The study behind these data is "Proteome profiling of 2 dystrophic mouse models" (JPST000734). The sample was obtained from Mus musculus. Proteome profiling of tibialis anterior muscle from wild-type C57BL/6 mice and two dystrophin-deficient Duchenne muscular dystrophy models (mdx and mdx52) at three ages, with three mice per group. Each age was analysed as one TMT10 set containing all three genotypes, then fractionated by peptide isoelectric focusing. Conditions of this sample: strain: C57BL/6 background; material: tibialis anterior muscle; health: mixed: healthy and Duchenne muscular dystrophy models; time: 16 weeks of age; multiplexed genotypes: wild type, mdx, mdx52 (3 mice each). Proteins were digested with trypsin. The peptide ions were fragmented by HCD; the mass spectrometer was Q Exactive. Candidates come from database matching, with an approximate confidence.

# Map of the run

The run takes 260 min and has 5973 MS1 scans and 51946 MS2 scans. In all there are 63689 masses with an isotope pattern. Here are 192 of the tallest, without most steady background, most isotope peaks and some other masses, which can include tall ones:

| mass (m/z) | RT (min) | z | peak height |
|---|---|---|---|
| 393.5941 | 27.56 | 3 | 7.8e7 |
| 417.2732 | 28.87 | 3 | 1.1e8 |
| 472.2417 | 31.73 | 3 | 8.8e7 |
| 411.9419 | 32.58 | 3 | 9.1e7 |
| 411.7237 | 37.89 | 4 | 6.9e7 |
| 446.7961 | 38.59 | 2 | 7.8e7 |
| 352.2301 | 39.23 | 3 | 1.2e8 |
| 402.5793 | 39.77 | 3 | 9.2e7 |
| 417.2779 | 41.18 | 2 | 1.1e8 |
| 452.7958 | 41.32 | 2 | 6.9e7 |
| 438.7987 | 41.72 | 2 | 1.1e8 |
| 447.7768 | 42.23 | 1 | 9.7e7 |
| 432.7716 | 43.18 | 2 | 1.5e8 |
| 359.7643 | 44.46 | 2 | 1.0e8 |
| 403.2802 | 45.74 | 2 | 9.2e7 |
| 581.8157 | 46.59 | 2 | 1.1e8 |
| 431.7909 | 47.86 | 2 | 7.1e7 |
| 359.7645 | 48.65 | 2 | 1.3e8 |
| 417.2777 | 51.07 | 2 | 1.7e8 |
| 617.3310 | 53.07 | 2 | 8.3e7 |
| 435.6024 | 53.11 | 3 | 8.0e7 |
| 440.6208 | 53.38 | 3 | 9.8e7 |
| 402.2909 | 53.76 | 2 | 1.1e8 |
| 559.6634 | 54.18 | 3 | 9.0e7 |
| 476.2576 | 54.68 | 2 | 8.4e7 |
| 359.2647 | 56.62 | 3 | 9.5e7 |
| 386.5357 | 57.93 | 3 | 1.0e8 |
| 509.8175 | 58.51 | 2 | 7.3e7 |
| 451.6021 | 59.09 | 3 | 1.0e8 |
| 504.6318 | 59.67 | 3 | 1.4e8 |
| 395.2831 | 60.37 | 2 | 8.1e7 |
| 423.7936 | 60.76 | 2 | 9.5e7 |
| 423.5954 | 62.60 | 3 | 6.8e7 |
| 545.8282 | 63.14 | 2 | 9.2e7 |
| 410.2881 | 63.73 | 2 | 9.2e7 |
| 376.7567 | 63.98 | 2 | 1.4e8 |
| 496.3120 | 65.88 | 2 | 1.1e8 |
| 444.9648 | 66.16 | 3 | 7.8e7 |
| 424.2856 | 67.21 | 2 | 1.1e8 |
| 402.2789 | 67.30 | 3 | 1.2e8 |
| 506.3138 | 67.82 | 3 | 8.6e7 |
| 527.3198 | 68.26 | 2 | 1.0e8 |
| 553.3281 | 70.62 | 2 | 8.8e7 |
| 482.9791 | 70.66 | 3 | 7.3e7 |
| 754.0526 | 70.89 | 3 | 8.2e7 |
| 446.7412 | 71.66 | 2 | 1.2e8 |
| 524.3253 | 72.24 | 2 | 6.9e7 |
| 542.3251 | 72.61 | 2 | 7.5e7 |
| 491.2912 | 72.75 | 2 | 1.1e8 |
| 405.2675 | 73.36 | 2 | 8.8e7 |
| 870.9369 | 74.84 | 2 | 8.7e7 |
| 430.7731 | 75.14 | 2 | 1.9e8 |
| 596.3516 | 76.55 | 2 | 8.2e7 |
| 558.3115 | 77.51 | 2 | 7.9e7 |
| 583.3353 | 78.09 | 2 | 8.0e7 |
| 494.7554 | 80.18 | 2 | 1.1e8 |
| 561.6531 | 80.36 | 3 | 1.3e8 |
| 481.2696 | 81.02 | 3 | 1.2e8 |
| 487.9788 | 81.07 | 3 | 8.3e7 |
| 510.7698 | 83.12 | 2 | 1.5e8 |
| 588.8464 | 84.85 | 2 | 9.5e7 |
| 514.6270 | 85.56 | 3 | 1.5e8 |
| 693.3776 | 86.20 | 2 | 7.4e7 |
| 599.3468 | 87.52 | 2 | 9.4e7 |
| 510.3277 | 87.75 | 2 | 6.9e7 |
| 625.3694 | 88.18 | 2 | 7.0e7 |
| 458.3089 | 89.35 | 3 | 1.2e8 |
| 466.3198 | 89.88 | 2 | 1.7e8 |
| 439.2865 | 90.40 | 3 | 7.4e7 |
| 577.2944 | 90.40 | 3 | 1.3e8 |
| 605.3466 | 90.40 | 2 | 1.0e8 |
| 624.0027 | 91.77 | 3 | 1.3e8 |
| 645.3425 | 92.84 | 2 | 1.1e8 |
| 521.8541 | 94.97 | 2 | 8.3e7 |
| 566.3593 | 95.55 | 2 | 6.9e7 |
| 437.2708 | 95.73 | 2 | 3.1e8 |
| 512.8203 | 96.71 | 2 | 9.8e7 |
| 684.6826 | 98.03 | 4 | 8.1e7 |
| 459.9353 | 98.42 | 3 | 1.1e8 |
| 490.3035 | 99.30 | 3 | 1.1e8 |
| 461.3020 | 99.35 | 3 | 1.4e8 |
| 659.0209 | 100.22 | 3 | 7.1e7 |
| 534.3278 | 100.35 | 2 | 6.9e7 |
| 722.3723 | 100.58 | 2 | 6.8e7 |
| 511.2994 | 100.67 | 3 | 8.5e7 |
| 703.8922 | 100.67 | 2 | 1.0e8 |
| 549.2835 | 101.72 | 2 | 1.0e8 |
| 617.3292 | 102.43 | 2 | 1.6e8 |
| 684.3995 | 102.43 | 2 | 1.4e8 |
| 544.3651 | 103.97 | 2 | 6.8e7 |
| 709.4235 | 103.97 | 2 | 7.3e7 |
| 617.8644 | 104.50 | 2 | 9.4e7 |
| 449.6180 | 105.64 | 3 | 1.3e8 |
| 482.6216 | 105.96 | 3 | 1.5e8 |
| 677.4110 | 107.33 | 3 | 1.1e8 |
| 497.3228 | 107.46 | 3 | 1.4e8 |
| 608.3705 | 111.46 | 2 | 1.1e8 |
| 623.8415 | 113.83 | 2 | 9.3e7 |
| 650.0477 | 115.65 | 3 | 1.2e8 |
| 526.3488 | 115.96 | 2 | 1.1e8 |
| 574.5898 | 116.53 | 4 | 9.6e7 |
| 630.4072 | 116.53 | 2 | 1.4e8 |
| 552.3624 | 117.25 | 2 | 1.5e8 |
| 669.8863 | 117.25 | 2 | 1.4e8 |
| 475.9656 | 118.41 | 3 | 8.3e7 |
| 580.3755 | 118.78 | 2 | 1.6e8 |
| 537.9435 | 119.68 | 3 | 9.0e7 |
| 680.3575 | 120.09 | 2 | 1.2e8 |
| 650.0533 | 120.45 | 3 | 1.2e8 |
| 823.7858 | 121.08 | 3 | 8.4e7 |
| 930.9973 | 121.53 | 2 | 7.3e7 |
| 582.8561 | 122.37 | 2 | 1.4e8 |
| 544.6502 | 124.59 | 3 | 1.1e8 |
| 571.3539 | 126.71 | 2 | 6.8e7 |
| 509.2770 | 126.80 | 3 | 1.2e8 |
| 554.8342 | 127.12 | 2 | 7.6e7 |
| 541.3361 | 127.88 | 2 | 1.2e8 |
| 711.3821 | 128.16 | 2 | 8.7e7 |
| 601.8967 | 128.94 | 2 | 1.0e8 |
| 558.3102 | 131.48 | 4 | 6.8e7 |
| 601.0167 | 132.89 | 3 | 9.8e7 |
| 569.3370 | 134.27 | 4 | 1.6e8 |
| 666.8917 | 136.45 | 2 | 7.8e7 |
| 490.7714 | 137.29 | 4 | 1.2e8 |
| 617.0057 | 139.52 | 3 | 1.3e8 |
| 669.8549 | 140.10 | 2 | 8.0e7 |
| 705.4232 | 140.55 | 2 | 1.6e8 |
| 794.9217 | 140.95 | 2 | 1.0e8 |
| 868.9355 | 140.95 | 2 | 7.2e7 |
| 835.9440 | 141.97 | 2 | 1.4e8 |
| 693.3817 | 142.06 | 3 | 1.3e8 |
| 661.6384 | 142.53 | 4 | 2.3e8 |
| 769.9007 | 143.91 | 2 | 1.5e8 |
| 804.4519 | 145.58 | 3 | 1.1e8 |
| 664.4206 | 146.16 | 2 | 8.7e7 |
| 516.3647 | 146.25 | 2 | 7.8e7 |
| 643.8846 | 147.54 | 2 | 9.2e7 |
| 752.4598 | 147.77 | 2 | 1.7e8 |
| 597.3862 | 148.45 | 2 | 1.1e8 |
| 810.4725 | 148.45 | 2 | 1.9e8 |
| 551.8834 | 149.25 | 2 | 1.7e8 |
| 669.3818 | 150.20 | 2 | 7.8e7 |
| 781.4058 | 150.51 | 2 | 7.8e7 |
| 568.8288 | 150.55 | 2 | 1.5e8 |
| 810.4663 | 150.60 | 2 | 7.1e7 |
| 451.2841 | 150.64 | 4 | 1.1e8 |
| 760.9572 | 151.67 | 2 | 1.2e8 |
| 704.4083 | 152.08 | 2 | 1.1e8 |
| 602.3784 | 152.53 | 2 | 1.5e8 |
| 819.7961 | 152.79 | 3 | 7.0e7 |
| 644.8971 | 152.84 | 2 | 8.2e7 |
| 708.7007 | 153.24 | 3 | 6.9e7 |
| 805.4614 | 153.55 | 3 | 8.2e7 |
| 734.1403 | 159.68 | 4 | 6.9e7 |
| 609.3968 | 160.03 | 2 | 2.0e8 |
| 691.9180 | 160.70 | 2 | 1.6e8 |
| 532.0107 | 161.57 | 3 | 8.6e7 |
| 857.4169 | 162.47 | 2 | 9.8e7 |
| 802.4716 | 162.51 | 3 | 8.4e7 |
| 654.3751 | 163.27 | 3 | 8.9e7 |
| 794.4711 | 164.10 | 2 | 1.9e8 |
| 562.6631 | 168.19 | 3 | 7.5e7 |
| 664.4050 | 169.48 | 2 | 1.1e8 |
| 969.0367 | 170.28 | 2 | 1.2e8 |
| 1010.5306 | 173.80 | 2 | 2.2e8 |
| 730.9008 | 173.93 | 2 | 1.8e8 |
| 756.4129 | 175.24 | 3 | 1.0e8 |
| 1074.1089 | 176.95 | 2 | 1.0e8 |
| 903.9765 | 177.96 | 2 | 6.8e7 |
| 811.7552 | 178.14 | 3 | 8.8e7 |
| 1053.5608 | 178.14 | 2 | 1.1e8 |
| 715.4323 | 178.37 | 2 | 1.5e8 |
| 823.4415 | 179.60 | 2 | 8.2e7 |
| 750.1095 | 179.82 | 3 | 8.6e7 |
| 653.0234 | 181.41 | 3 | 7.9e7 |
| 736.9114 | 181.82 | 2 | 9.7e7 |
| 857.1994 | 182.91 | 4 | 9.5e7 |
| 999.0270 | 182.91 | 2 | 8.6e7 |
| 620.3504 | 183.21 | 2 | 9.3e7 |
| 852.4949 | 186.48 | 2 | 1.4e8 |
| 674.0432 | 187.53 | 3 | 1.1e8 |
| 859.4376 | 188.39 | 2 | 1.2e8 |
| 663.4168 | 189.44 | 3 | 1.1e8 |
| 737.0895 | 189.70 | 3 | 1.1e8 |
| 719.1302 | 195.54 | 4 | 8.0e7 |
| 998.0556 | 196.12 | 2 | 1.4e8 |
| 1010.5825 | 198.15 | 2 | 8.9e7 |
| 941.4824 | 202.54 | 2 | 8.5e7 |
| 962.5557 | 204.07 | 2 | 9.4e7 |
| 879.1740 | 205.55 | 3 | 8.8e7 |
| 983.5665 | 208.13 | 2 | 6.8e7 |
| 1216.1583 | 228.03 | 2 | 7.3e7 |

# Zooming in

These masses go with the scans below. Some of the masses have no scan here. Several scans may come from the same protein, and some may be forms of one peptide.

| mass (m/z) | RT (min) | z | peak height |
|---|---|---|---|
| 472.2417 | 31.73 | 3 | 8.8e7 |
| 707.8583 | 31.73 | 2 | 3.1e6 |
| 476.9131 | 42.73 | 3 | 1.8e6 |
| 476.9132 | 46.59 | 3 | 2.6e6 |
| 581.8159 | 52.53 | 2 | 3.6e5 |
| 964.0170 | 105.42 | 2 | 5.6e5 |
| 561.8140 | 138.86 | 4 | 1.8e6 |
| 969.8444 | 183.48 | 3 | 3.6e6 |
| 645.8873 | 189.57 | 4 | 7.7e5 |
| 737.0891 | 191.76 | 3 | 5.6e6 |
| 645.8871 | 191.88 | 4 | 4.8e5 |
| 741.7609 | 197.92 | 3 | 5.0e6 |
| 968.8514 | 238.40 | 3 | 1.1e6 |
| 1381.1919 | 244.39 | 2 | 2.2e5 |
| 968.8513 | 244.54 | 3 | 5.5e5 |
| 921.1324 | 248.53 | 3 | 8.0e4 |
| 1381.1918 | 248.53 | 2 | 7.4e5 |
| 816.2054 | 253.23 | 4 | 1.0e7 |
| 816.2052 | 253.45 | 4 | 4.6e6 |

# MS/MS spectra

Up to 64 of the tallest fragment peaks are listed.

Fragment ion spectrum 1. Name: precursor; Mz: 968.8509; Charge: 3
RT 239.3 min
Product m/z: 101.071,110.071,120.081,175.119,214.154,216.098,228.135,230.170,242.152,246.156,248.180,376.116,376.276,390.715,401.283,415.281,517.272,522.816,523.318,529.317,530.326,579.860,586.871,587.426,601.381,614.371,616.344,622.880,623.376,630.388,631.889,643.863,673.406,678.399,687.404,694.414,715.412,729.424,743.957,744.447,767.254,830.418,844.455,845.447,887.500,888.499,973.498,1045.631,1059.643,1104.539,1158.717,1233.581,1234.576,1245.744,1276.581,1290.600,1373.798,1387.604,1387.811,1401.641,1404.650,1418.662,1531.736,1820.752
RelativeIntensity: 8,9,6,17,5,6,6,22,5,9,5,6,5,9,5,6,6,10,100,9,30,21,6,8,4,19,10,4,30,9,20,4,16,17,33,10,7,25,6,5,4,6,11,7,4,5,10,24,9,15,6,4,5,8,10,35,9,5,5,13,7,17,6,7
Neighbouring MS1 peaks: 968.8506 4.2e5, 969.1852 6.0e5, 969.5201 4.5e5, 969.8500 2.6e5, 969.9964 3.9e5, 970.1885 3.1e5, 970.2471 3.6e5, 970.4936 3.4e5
Candidate: [TMT6plex]-K[TMT6plex]LETDISQIQGEMEDIVQE[Methyl]AR, 0.85 / something unlisted, 0.15
Protein: Myosin-4 (Myh4, Q5SX39) (or a close relative)
Peak assignments: y1 (175.12), y2 (246.16), y4 (517.27), y5 (616.34), y6 (729.42), y7 (844.46), y8 (973.50), y9 (1104.54), y10 (1233.58), y11 (1290.60), y12 (1418.66), y13 (1531.74), b1 (587.43), b3^2+ (415.28), b5 (1045.63), b5^2+ (523.32), b6 (1158.72), b6^2+ (579.86), b7 (1245.74), b7^2+ (623.38), b8 (1373.80), b8^2+ (687.40), b9^2+ (743.96), y12-17 (1401.64), b7-18^2+ (614.37), b8-18^2+ (678.40), int(QI-28) (214.15), int(SQ) (216.10), int(VQ) (228.14), int(QI) (242.15), int(MED) (376.12), immonium Q (101.07), whole tag (230.17), b9^2+ M+1 (744.45), y7 M+1 (845.45), y10 M+1 (1234.58)

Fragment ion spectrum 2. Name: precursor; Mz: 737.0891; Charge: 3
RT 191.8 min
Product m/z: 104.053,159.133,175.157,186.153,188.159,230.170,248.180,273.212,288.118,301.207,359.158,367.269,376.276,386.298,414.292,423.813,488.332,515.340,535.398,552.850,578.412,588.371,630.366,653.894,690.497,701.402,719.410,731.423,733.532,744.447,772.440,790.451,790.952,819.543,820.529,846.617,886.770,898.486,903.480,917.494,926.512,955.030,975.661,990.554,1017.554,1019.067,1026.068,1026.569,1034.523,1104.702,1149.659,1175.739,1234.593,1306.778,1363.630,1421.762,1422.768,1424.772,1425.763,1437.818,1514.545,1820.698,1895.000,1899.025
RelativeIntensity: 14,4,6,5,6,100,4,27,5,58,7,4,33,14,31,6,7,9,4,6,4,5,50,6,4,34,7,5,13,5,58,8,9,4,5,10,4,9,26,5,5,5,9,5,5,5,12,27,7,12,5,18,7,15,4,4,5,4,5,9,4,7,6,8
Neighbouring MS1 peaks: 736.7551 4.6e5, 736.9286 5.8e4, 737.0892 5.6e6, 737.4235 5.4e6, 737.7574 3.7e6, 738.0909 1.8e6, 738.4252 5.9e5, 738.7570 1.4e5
Candidate: [TMT6plex]-AITDAAMMAEELK[TMT6plex]K[TMT6plex], 0.99
Protein: Myosin-4 (Myh4, Q5SX39) (or a close relative)
Peak assignments: y1 (376.28), y2 (733.53), y2^2+ (367.27), y3 (846.62), y3^2+ (423.81), y4 (975.66), y4^2+ (488.33), y5 (1104.70), y5^2+ (552.85), y6 (1175.74), y6^2+ (588.37), y7 (1306.78), y7^2+ (653.89), y8 (1437.82), y8^2+ (719.41), y10^2+ (790.45), y12^2+ (898.49), y13^2+ (955.03), b1 (301.21), b2 (414.29), b3 (515.34), b4 (630.37), b5 (701.40), b6 (772.44), b7 (903.48), b8 (1034.52), b10 (1234.59), b11 (1363.63), b13^2+ (917.49), a1 (273.21), a2 (386.30), a6 (744.45), int(TDA) (288.12), int(TDAA) (359.16), immonium M (104.05), whole tag (230.17), y10^2+ M+1 (790.95)

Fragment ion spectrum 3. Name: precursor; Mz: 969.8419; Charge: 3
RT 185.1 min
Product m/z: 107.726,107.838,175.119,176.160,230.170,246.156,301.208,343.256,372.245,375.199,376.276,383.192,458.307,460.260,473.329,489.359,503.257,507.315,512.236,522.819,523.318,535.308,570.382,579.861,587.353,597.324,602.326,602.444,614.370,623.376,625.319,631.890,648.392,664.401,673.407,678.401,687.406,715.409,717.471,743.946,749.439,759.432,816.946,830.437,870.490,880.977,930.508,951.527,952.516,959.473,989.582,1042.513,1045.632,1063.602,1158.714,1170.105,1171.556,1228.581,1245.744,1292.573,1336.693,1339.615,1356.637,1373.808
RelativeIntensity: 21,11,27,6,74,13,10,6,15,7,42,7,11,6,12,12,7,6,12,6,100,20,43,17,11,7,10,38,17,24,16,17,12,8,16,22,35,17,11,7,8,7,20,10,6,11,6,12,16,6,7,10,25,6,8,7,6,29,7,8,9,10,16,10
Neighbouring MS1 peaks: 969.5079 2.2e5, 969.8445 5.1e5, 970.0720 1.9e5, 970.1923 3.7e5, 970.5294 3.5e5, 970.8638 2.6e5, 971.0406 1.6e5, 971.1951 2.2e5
Candidate: [TMT6plex]-K[TMT6plex]LETDISQIQGEM[Oxidation]EDIVQEAR with an M+1 precursor, 0.80 / [TMT6plex]-K[TMT6plex]LETDISQIQ[Deamidated]GEM[Oxidation]EDIVQEAR, 0.10
Protein: Myosin-4 (Myh4, Q5SX39) (or a close relative)
Peak assignments, taking the likeliest candidate: y1 (175.12), y2 (246.16), y3 (375.20), y4 (503.26), y5 (602.33), y6 (715.41), y7 (830.44), y8 (959.47), y11 (1292.57), b5 (1045.63), b5^2+ (523.32), b6 (1158.71), b6^2+ (579.86), b7 (1245.74), b7^2+ (623.38), b8 (1373.81), b8^2+ (687.41), b9^2+ (743.95), y9-64 (1042.51), y10-64 (1171.56), y11-64 (1228.58), y12-64 (1356.64), b7-18^2+ (614.37), b8-18^2+ (678.40), whole tag (230.17)

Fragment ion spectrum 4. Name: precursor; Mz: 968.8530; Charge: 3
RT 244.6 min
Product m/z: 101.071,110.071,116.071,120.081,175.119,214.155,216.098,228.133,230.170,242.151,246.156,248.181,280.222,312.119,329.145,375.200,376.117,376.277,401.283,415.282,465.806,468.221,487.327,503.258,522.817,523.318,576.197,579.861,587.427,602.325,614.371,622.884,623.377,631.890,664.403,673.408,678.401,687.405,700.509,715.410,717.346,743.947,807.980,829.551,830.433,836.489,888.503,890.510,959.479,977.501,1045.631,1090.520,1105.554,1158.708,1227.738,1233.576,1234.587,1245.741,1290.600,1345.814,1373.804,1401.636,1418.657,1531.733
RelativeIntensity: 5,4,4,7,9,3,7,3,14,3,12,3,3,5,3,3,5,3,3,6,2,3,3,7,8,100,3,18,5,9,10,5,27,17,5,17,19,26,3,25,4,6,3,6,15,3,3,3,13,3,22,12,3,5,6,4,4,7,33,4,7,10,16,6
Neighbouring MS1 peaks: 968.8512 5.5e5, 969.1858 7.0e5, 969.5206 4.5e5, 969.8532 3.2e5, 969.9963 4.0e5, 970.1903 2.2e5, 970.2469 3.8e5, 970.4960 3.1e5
Same precursor as scan 1, but 5 min later. A modification may sit on another residue here, which would move the fragments between the two sites. Recurring here: that scan's b8^2+, b9^2+, y1, y2, y10, y11, y12 and y13.
Candidate: [TMT6plex]-K[TMT6plex]LETDISQIQGE[Methyl]MEDIVQEAR, 0.90
Protein: Myosin-4 (Myh4, Q5SX39) (or a close relative)
Peak assignments: y1 (175.12), y2 (246.16), y3 (375.20), y4 (503.26), y5 (602.33), y6 (715.41), y7 (830.43), y8 (959.48), y9 (1090.52), y10 (1233.58), y11 (1290.60), y12 (1418.66), y13 (1531.73), b1 (587.43), b2 (700.51), b3 (829.55), b3^2+ (415.28), b4^2+ (465.81), b5 (1045.63), b5^2+ (523.32), b6 (1158.71), b6^2+ (579.86), b7 (1245.74), b7^2+ (623.38), b8 (1373.80), b8^2+ (687.41), b9^2+ (743.95), b10^2+ (807.98), b11^2+ (836.49), y12-17 (1401.64), b7-18 (1227.74), b7-18^2+ (614.37), b8-18^2+ (678.40), a8 (1345.81), int(QI-28) (214.16), int(SQ) (216.10), int(VQ) (228.13), int(QI) (242.15), int(QGE[Methyl]) (329.15), int(MED) (376.12), immonium Q (101.07), whole tag (230.17), y10 M+1 (1234.59)

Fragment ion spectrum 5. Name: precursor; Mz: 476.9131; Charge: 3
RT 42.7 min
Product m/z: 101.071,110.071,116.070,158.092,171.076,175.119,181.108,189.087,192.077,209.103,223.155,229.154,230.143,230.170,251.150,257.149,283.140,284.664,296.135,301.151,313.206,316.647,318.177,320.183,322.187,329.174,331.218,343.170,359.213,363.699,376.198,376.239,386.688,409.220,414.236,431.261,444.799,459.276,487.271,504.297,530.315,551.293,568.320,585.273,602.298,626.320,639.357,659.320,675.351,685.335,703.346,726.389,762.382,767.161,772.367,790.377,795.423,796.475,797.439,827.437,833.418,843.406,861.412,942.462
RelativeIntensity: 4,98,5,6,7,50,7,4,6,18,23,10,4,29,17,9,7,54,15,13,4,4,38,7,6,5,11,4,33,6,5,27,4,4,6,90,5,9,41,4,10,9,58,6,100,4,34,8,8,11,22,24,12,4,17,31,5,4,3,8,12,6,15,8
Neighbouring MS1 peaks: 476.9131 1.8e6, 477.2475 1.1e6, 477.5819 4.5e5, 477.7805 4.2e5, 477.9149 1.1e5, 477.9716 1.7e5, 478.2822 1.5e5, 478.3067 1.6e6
Candidate: [TMT6plex]-EQDTSAHLE[Methyl]R, 0.90
Protein: Myosin-4 (Myh4, Q5SX39) (or a close relative)
Peak assignments: y1 (175.12), y2 (318.18), y3 (431.26), y4 (568.32), y4^2+ (284.66), y5 (639.36), y5^2+ (320.18), y6 (726.39), y6^2+ (363.70), y7 (827.44), y8 (942.46), b1 (359.21), b2 (487.27), b3 (602.30), b4 (703.35), b5 (790.38), b6 (861.41), y1-17 (158.09), y2-17 (301.15), y4-17 (551.29), b3-17 (585.27), b4-18 (685.34), b5-18 (772.37), b6-18 (843.41), a1 (331.22), a2 (459.28), a4 (675.35), a5 (762.38), a6 (833.42), int(TS-18) (171.08), int(AH-28) (181.11), int(TS) (189.09), int(AH) (209.10), int(HL-28) (223.16), int(LE[Methyl]-28) (229.15), int(HL) (251.15), int(LE[Methyl]) (257.15), int(SAH) (296.14), int(AHL) (322.19), int(SAHL) (409.22), immonium Q (101.07), immonium H (110.07), whole tag (230.17)

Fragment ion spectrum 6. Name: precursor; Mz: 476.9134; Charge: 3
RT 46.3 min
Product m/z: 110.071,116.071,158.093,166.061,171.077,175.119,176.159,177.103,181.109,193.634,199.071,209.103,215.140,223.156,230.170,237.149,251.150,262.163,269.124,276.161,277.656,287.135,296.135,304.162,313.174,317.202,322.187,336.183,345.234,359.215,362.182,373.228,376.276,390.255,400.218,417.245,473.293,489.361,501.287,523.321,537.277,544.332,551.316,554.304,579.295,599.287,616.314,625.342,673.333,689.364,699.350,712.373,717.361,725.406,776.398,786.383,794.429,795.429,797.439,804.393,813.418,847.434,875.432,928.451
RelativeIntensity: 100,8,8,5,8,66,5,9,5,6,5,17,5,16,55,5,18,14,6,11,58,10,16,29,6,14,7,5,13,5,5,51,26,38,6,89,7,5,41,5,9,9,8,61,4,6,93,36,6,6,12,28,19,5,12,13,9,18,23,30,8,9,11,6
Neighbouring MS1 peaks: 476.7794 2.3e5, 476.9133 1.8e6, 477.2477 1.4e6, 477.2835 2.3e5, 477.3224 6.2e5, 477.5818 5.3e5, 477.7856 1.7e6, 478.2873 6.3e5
Candidate: [TMT6plex]-E[Methyl]QDTSAHLER, 0.90
Protein: Myosin-4 (Myh4, Q5SX39) (or a close relative)
Peak assignments: y1 (175.12), y2 (304.16), y3 (417.25), y4 (554.30), y4^2+ (277.66), y5 (625.34), y5^2+ (313.17), y6 (712.37), y7 (813.42), y8 (928.45), b1 (373.23), b2 (501.29), b3 (616.31), b4 (717.36), b5 (804.39), b6 (875.43), y1-17 (158.09), y2-17 (287.14), y3-17 (400.22), y4-17 (537.28), b3-17 (599.29), b4-18 (699.35), b5-18 (786.38), a1 (345.23), a2 (473.29), a4 (689.36), a5 (776.40), a6 (847.43), int(AH-28) (181.11), int(AH) (209.10), int(HL-28) (223.16), int(HL) (251.15), int(SAH) (296.14), int(AHL) (322.19), immonium H (110.07), whole tag (230.17)

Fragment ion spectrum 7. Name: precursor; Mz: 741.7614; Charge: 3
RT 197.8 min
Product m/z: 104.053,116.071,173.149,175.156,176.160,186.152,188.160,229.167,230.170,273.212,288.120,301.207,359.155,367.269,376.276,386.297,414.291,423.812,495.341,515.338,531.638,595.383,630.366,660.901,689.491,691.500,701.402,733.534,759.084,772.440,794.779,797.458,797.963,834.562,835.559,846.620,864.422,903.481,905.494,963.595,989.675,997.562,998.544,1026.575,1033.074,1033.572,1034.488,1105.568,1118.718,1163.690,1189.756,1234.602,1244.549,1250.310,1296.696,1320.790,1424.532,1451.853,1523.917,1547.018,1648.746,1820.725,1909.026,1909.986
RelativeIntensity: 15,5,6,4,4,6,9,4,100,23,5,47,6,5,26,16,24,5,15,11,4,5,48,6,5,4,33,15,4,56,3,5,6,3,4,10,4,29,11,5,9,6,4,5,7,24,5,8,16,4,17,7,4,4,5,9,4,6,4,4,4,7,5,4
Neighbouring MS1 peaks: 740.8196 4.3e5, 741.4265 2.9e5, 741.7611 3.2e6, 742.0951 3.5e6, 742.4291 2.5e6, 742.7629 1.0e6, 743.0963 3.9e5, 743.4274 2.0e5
Compared with scan 2, the neutral mass is about 14.02 Da heavier. Shared peaks include scan 2's b6, b7, b10, y1, y2, y2^2+, y3 and y3^2+. Moved by the same mass, divided by the ion's charge: scan 2's y4 to 989.68, y4^2+ to 495.34, y5 to 1118.72, y6 to 1189.76, y6^2+ to 595.38.
Candidate: [TMT6plex]-AITDAAMMAEE[Methyl]LK[TMT6plex]K[TMT6plex], 0.90
Protein: Myosin-4 (Myh4, Q5SX39) (or a close relative)
Peak assignments: y1 (376.28), y2 (733.53), y2^2+ (367.27), y3 (846.62), y3^2+ (423.81), y4 (989.68), y4^2+ (495.34), y5 (1118.72), y6 (1189.76), y6^2+ (595.38), y7 (1320.79), y7^2+ (660.90), y10^2+ (797.46), y12^2+ (905.49), b1 (301.21), b2 (414.29), b3 (515.34), b4 (630.37), b5 (701.40), b6 (772.44), b7 (903.48), b9 (1105.57), b10 (1234.60), a1 (273.21), a2 (386.30), int(TDA) (288.12), int(TDAA) (359.16), immonium M (104.05), whole tag (230.17), y10^2+ M+1 (797.96)

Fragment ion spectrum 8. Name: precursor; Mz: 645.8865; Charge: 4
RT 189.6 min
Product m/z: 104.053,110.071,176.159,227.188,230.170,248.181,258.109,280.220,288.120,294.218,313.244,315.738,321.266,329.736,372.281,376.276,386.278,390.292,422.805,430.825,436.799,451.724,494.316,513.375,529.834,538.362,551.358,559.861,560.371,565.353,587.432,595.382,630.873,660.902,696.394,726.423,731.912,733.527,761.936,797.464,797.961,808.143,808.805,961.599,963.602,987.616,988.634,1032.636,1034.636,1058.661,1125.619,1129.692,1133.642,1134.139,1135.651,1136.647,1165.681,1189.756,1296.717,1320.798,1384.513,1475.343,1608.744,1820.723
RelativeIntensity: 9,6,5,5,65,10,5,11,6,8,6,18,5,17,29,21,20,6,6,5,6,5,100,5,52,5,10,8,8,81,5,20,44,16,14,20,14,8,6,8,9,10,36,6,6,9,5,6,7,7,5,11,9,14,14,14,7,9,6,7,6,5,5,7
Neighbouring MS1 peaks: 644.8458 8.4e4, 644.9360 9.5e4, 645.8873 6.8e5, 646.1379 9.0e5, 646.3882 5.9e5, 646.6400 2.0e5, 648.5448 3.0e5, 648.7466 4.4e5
Candidate: [TMT6plex]-K[TMT6plex]AITDAAMMAE[Methyl]ELK[TMT6plex]K[TMT6plex], 0.40 / [TMT6plex]-K[TMT6plex]AITDAAMMAEE[Methyl]LK[TMT6plex]K[TMT6plex], 0.40 / something unlisted, 0.20
The site of the modification is ambiguous.
Protein: Myosin-4 (Myh4, Q5SX39) (or a close relative)
Peak assignments, taking the likeliest candidate: y1 (376.28), y2 (733.53), y5^2+ (559.86), y6 (1189.76), y6^2+ (595.38), y7 (1320.80), y7^2+ (660.90), y8^2+ (726.42), y9^2+ (761.94), y10^2+ (797.46), b1 (587.43), b1^2+ (294.22), b2^2+ (329.74), b3^2+ (386.28), b4^2+ (436.80), b5 (987.62), b5^2+ (494.32), b6 (1058.66), b6^2+ (529.83), b7 (1129.69), b7^2+ (565.35), b8^2+ (630.87), b9^2+ (696.39), b10^2+ (731.91), int(DAA) (258.11), int(TDA) (288.12), immonium M (104.05), whole tag (230.17), y5^2+ M+1 (560.37), y10^2+ M+1 (797.96), b5 M+1 (988.63)

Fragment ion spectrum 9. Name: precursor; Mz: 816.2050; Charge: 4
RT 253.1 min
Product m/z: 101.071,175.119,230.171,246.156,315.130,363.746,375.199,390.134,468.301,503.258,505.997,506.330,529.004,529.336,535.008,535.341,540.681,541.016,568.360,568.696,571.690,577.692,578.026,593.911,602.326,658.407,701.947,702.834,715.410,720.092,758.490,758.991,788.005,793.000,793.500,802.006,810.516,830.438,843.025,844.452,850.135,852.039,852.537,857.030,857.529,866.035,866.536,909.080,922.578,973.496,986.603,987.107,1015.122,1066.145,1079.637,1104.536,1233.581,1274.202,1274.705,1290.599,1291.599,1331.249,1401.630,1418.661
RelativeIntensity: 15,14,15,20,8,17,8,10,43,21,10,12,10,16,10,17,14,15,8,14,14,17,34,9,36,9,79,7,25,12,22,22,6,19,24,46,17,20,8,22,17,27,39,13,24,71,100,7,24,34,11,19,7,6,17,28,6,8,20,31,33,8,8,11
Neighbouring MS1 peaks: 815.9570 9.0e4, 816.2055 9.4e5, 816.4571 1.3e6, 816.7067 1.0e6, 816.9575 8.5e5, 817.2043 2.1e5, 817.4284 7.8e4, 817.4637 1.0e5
Candidate: unassigned

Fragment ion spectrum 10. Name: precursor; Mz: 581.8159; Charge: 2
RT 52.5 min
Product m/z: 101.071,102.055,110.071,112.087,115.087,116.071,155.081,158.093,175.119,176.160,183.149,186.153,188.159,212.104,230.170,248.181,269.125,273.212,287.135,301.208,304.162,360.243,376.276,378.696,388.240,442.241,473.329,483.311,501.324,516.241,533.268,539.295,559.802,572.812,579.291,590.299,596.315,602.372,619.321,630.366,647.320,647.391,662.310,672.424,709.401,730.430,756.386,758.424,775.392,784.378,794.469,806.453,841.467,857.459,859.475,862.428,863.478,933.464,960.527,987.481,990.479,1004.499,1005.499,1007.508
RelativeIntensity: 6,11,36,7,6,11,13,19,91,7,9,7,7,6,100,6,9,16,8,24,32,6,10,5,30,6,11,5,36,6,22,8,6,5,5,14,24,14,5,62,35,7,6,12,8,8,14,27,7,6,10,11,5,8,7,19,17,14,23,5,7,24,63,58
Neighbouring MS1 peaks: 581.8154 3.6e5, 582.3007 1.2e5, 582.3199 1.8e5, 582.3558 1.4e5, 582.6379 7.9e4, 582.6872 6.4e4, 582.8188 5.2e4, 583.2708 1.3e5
Candidate: [TMT6plex]-ASLEQTER, 0.99
Protein: Myosin-4 (Myh4, Q5SX39)
Peak assignments: y1 (175.12), y2 (304.16), y4 (533.27), y5 (662.31), y6 (775.39), y7 (862.43), b1 (301.21), b2 (388.24), b3 (501.32), b4 (630.37), b5 (758.42), b6 (859.48), y1-17 (158.09), y2-17 (287.14), y4-17 (516.24), b3-18 (483.31), b6-18 (841.47), a1 (273.21), a2 (360.24), a3 (473.33), a4 (602.37), a5 (730.43), prec-18^2+ (572.81), immonium Q (101.07), immonium E (102.06), immonium R-17 (112.09), whole tag (230.17)

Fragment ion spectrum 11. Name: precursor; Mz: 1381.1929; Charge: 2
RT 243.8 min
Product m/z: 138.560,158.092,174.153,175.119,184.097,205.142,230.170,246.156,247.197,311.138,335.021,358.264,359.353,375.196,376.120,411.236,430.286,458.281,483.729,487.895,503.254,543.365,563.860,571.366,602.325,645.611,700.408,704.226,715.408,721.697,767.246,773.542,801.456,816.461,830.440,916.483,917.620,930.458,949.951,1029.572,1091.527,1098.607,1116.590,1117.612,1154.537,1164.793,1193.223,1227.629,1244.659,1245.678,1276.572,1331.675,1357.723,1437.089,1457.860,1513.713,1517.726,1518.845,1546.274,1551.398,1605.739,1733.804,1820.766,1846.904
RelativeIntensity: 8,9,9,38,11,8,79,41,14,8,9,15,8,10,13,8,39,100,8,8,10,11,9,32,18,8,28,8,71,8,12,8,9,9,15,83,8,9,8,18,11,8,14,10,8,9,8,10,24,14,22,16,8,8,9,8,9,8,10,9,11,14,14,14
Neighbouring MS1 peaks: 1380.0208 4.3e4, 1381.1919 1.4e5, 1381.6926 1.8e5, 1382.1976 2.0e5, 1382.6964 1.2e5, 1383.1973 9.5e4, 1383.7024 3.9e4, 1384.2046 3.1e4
Compared with scan 4, this peptide measures about 143.17 Da lighter. Recurring here: that scan's y1, y2, y3, y4, y5, y6 and y7.
Candidate: [TMT6plex]-K[Succinyl]LETDISQIQGEMEDIVQEAR, 0.90
Protein: Myosin-4 (Myh4, Q5SX39) (or a close relative)
Peak assignments: y1 (175.12), y2 (246.16), y3 (375.20), y4 (503.25), y5 (602.33), y6 (715.41), y7 (830.44), y11 (1276.57), y13 (1517.73), b1 (458.28), b2 (571.37), b3 (700.41), b4 (801.46), b5 (916.48), b6 (1029.57), b7 (1116.59), b8 (1244.66), y1-17 (158.09), b8-17 (1227.63), a1 (430.29), a2 (543.37), int(MED) (376.12), whole tag (230.17), b7 M+1 (1117.61), b8 M+1 (1245.68)

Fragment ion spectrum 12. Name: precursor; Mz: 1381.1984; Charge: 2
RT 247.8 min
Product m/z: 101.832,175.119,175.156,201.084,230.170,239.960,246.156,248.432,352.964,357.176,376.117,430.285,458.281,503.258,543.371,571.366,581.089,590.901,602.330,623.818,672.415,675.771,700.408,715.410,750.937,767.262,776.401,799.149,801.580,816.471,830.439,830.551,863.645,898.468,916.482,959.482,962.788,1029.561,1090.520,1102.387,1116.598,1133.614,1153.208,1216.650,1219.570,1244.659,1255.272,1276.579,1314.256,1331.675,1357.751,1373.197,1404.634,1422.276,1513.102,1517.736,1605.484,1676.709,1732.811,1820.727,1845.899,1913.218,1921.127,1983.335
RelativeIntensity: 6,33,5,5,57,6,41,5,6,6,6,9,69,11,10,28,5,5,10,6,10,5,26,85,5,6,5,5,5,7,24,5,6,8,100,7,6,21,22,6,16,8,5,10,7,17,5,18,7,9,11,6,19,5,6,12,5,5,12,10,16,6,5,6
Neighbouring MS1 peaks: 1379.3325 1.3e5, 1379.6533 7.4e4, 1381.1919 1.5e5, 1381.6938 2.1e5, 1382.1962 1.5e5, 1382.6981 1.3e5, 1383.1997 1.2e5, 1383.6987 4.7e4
The same precursor as scan 11, but 4 min later. Recurring here: that scan's y1, y2, y4, y5, y6, y7, y11 and y13.
Candidate: [TMT6plex]-K[Succinyl]LETDISQIQGEMEDIVQEAR, 0.90
Protein: Myosin-4 (Myh4, Q5SX39) (or a close relative)
Peak assignments: y1 (175.12), y2 (246.16), y4 (503.26), y5 (602.33), y6 (715.41), y7 (830.44), y8 (959.48), y9 (1090.52), y10 (1219.57), y11 (1276.58), y12 (1404.63), y13 (1517.74), y15 (1732.81), y16 (1845.90), b1 (458.28), b2 (571.37), b3 (700.41), b5 (916.48), b6 (1029.56), b7 (1116.60), b8 (1244.66), b9 (1357.75), b5-18 (898.47), a1 (430.29), a2 (543.37), a3 (672.42), a8 (1216.65), int(EA) (201.08), int(VQE) (357.18), int(MED) (376.12), whole tag (230.17)

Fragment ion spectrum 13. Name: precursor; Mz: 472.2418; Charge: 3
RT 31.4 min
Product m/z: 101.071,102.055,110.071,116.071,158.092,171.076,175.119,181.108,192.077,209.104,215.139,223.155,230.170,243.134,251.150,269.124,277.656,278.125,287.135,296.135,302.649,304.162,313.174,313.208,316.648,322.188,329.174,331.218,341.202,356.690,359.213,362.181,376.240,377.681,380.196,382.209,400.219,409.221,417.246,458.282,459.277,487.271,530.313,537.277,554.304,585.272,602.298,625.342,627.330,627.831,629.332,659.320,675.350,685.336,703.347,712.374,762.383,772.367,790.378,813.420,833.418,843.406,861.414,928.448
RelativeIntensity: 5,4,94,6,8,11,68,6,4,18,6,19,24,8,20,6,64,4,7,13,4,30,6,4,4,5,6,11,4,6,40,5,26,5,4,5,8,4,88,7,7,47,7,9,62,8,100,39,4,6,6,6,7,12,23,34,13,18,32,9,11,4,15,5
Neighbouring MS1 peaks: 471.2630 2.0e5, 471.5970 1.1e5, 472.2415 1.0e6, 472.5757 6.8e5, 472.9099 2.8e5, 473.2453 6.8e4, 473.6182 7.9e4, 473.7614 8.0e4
Compared with scan 5, this peptide measures about 14.01 Da lighter. Shared peaks include scan 5's b1, b2, b3, b4, b5, b6 and y1. Shifted by that mass, divided by the ion's charge: scan 5's y2 to 304.16, y3 to 417.25, y4 to 554.30, y4^2+ to 277.66, y5 to 625.34.
Candidate: [TMT6plex]-EQDTSAHLER, 0.99
Protein: Myosin-4 (Myh4, Q5SX39) (or a close relative)
Peak assignments: y1 (175.12), y2 (304.16), y3 (417.25), y4 (554.30), y4^2+ (277.66), y5 (625.34), y5^2+ (313.17), y6 (712.37), y6^2+ (356.69), y7 (813.42), y8 (928.45), b1 (359.21), b2 (487.27), b3 (602.30), b4 (703.35), b5 (790.38), b6 (861.41), y1-17 (158.09), y2-17 (287.14), y3-17 (400.22), y4-17 (537.28), b3-17 (585.27), b4-18 (685.34), b5-18 (772.37), b6-18 (843.41), a1 (331.22), a2 (459.28), a4 (675.35), a5 (762.38), a6 (833.42), int(AH-28) (181.11), int(AH) (209.10), int(LE-28) (215.14), int(HL-28) (223.16), int(LE) (243.13), int(HL) (251.15), int(SAH-18) (278.13), int(SAH) (296.14), int(AHL) (322.19), int(HLE-18) (362.18), int(HLE) (380.20), int(SAHL) (409.22), immonium Q (101.07), immonium E (102.06), immonium H (110.07), whole tag (230.17)

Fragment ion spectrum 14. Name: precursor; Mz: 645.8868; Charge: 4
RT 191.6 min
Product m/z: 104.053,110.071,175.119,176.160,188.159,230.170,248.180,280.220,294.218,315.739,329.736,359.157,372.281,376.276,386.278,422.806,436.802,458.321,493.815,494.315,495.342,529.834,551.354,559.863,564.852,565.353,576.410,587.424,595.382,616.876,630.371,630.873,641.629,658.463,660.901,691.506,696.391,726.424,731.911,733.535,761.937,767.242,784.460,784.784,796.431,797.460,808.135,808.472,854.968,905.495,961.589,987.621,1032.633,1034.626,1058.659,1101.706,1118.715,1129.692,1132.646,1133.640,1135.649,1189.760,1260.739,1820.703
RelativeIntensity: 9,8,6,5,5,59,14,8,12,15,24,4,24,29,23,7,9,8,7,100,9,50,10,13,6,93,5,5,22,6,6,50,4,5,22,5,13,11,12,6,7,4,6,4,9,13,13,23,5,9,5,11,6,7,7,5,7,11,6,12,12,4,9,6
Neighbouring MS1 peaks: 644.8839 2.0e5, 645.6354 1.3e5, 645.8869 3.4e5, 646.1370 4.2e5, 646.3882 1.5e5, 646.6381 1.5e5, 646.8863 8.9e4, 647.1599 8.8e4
Relative to scan 7, the neutral mass is about 357.26 Da heavier. Recurring here: scan 7's y2, y4^2+, y5, y6, y6^2+, y7^2+, y10^2+ and y12^2+. Shifted by that mass: that scan's b1 to 658.46 (b2 here), b4 to 987.62 (b5 here), b5 to 1058.66 (b6 here), b6 to 1129.69 (b7 here), b7 to 1260.74 (b8 here).
Candidate: [TMT6plex]-K[TMT6plex]AITDAAMMAEE[Methyl]LK[TMT6plex]K[TMT6plex], 0.85 / something unlisted, 0.15
Protein: Myosin-4 (Myh4, Q5SX39) (or a close relative)
Peak assignments: y1 (376.28), y2 (733.54), y4^2+ (495.34), y5 (1118.72), y5^2+ (559.86), y6 (1189.76), y6^2+ (595.38), y7^2+ (660.90), y8^2+ (726.42), y9^2+ (761.94), y10^2+ (797.46), y11^2+ (854.97), y12^2+ (905.50), b1 (587.42), b1^2+ (294.22), b2 (658.46), b2^2+ (329.74), b3^2+ (386.28), b4^2+ (436.80), b5 (987.62), b5^2+ (494.32), b6 (1058.66), b6^2+ (529.83), b7 (1129.69), b7^2+ (565.35), b8 (1260.74), b8^2+ (630.87), b9^2+ (696.39), b10^2+ (731.91), b11^2+ (796.43), y5-17^2+ (551.35), a7 (1101.71), prec-17^4+ (641.63), int(TDAA) (359.16), immonium M (104.05), whole tag (230.17)

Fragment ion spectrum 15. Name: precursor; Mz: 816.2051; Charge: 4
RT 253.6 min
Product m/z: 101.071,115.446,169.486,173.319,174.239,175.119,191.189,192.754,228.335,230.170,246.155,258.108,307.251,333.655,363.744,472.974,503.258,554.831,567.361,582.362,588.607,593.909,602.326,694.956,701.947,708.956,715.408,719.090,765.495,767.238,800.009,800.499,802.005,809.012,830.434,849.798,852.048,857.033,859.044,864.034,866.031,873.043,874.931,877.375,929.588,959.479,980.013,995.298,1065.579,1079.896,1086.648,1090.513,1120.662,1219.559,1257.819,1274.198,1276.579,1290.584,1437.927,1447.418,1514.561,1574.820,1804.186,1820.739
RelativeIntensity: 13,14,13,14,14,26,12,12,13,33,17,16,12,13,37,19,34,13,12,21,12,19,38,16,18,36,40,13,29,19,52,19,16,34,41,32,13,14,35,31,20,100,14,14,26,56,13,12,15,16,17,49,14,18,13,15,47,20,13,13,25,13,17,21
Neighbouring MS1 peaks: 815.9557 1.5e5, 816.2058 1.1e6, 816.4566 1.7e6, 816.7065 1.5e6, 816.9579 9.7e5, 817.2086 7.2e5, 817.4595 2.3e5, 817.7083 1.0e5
Candidate: unassigned

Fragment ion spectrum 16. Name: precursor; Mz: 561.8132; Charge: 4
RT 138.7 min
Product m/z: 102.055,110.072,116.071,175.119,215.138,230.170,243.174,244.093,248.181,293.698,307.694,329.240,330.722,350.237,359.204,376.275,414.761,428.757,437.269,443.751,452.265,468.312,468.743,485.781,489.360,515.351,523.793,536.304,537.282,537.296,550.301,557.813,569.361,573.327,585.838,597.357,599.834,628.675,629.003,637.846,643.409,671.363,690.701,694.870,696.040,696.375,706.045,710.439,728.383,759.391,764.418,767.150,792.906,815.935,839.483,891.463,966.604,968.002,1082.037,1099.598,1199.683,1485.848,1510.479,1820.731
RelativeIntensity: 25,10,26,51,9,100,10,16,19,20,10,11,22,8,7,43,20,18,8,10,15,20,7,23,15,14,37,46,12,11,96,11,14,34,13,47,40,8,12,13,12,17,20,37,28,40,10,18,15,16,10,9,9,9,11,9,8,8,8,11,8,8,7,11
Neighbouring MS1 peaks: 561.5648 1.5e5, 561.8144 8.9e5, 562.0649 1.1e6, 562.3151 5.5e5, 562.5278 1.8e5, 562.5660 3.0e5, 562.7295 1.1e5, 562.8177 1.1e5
Candidate: [TMT6plex]-VRELENEVE[Methyl]NEQK[TMT6plex]R, 0.90
Protein: Myosin-4 (Myh4, Q5SX39)
Peak assignments: y1 (175.12), y3^2+ (330.72), y5^2+ (452.27), y6^2+ (523.79), y7^2+ (573.33), y8^2+ (637.85), y9^2+ (694.87), y10^2+ (759.39), y11^2+ (815.94), b1 (329.24), b2^2+ (243.17), b3^2+ (307.69), b5^2+ (428.76), b6^2+ (485.78), b7 (1099.60), b7^2+ (550.30), b8^2+ (599.83), b9^2+ (671.36), b10^2+ (728.38), b11^2+ (792.91), y2-17 (515.35), y3-17 (643.41), y5-17^2+ (443.75), b2-17 (468.31), b3-17 (597.36), b4-17 (710.44), b5-17 (839.48), int(EN) (244.09), immonium E (102.06), whole tag (230.17)

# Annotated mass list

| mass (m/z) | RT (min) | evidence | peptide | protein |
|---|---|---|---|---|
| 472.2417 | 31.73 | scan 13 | [TMT6plex]-EQDTSAHLER | Myh4 (or a close relative) |
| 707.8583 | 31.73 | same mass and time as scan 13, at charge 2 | [TMT6plex]-EQDTSAHLER | Myh4 (or a close relative) |
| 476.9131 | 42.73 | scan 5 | [TMT6plex]-EQDTSAHLE[Methyl]R | Myh4 (or a close relative) |
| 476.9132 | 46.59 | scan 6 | [TMT6plex]-E[Methyl]QDTSAHLER | Myh4 (or a close relative) |
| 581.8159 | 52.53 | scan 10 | [TMT6plex]-ASLEQTER | Myh4 |
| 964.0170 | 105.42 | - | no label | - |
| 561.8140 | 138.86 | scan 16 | [TMT6plex]-VRELENEVE[Methyl]NEQK[TMT6plex]R | Myh4 |
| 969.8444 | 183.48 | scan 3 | [TMT6plex]-K[TMT6plex]LETDISQIQGEM[Oxidation]EDIVQEAR with an M+1 precursor (modification uncertain) | Myh4 (or a close relative) |
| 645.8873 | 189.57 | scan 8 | [TMT6plex]-K[TMT6plex]AITDAAMMAE[Methyl]ELK[TMT6plex]K[TMT6plex] (site uncertain) | Myh4 (or a close relative) |
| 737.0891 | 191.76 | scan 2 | [TMT6plex]-AITDAAMMAEELK[TMT6plex]K[TMT6plex] | Myh4 (or a close relative) |
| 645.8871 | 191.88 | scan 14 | [TMT6plex]-K[TMT6plex]AITDAAMMAEE[Methyl]LK[TMT6plex]K[TMT6plex] | Myh4 (or a close relative) |
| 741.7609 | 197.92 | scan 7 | [TMT6plex]-AITDAAMMAEE[Methyl]LK[TMT6plex]K[TMT6plex] | Myh4 (or a close relative) |
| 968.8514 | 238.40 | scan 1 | [TMT6plex]-K[TMT6plex]LETDISQIQGEMEDIVQE[Methyl]AR | Myh4 (or a close relative) |
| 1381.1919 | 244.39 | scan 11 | [TMT6plex]-K[Succinyl]LETDISQIQGEMEDIVQEAR | Myh4 (or a close relative) |
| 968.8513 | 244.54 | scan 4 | [TMT6plex]-K[TMT6plex]LETDISQIQGE[Methyl]MEDIVQEAR | Myh4 (or a close relative) |
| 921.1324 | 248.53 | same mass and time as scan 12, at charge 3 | [TMT6plex]-K[Succinyl]LETDISQIQGEMEDIVQEAR | Myh4 (or a close relative) |
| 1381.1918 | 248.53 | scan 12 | [TMT6plex]-K[Succinyl]LETDISQIQGEMEDIVQEAR | Myh4 (or a close relative) |
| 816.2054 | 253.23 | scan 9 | no label | - |
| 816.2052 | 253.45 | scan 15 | no label | - |

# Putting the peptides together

- Scans 1, 2, 3, 4, 5, 6, 7, 8, 10, 11, 12, 13, 14 and 16: 6 peptides of Myosin-4 (Myh4, Q5SX39). These scans cover residues 1694-1701, 1733-1753, 1761-1785 and 1823-1836 of its 1939 residues. 4 of the peptides could also come from a close relative.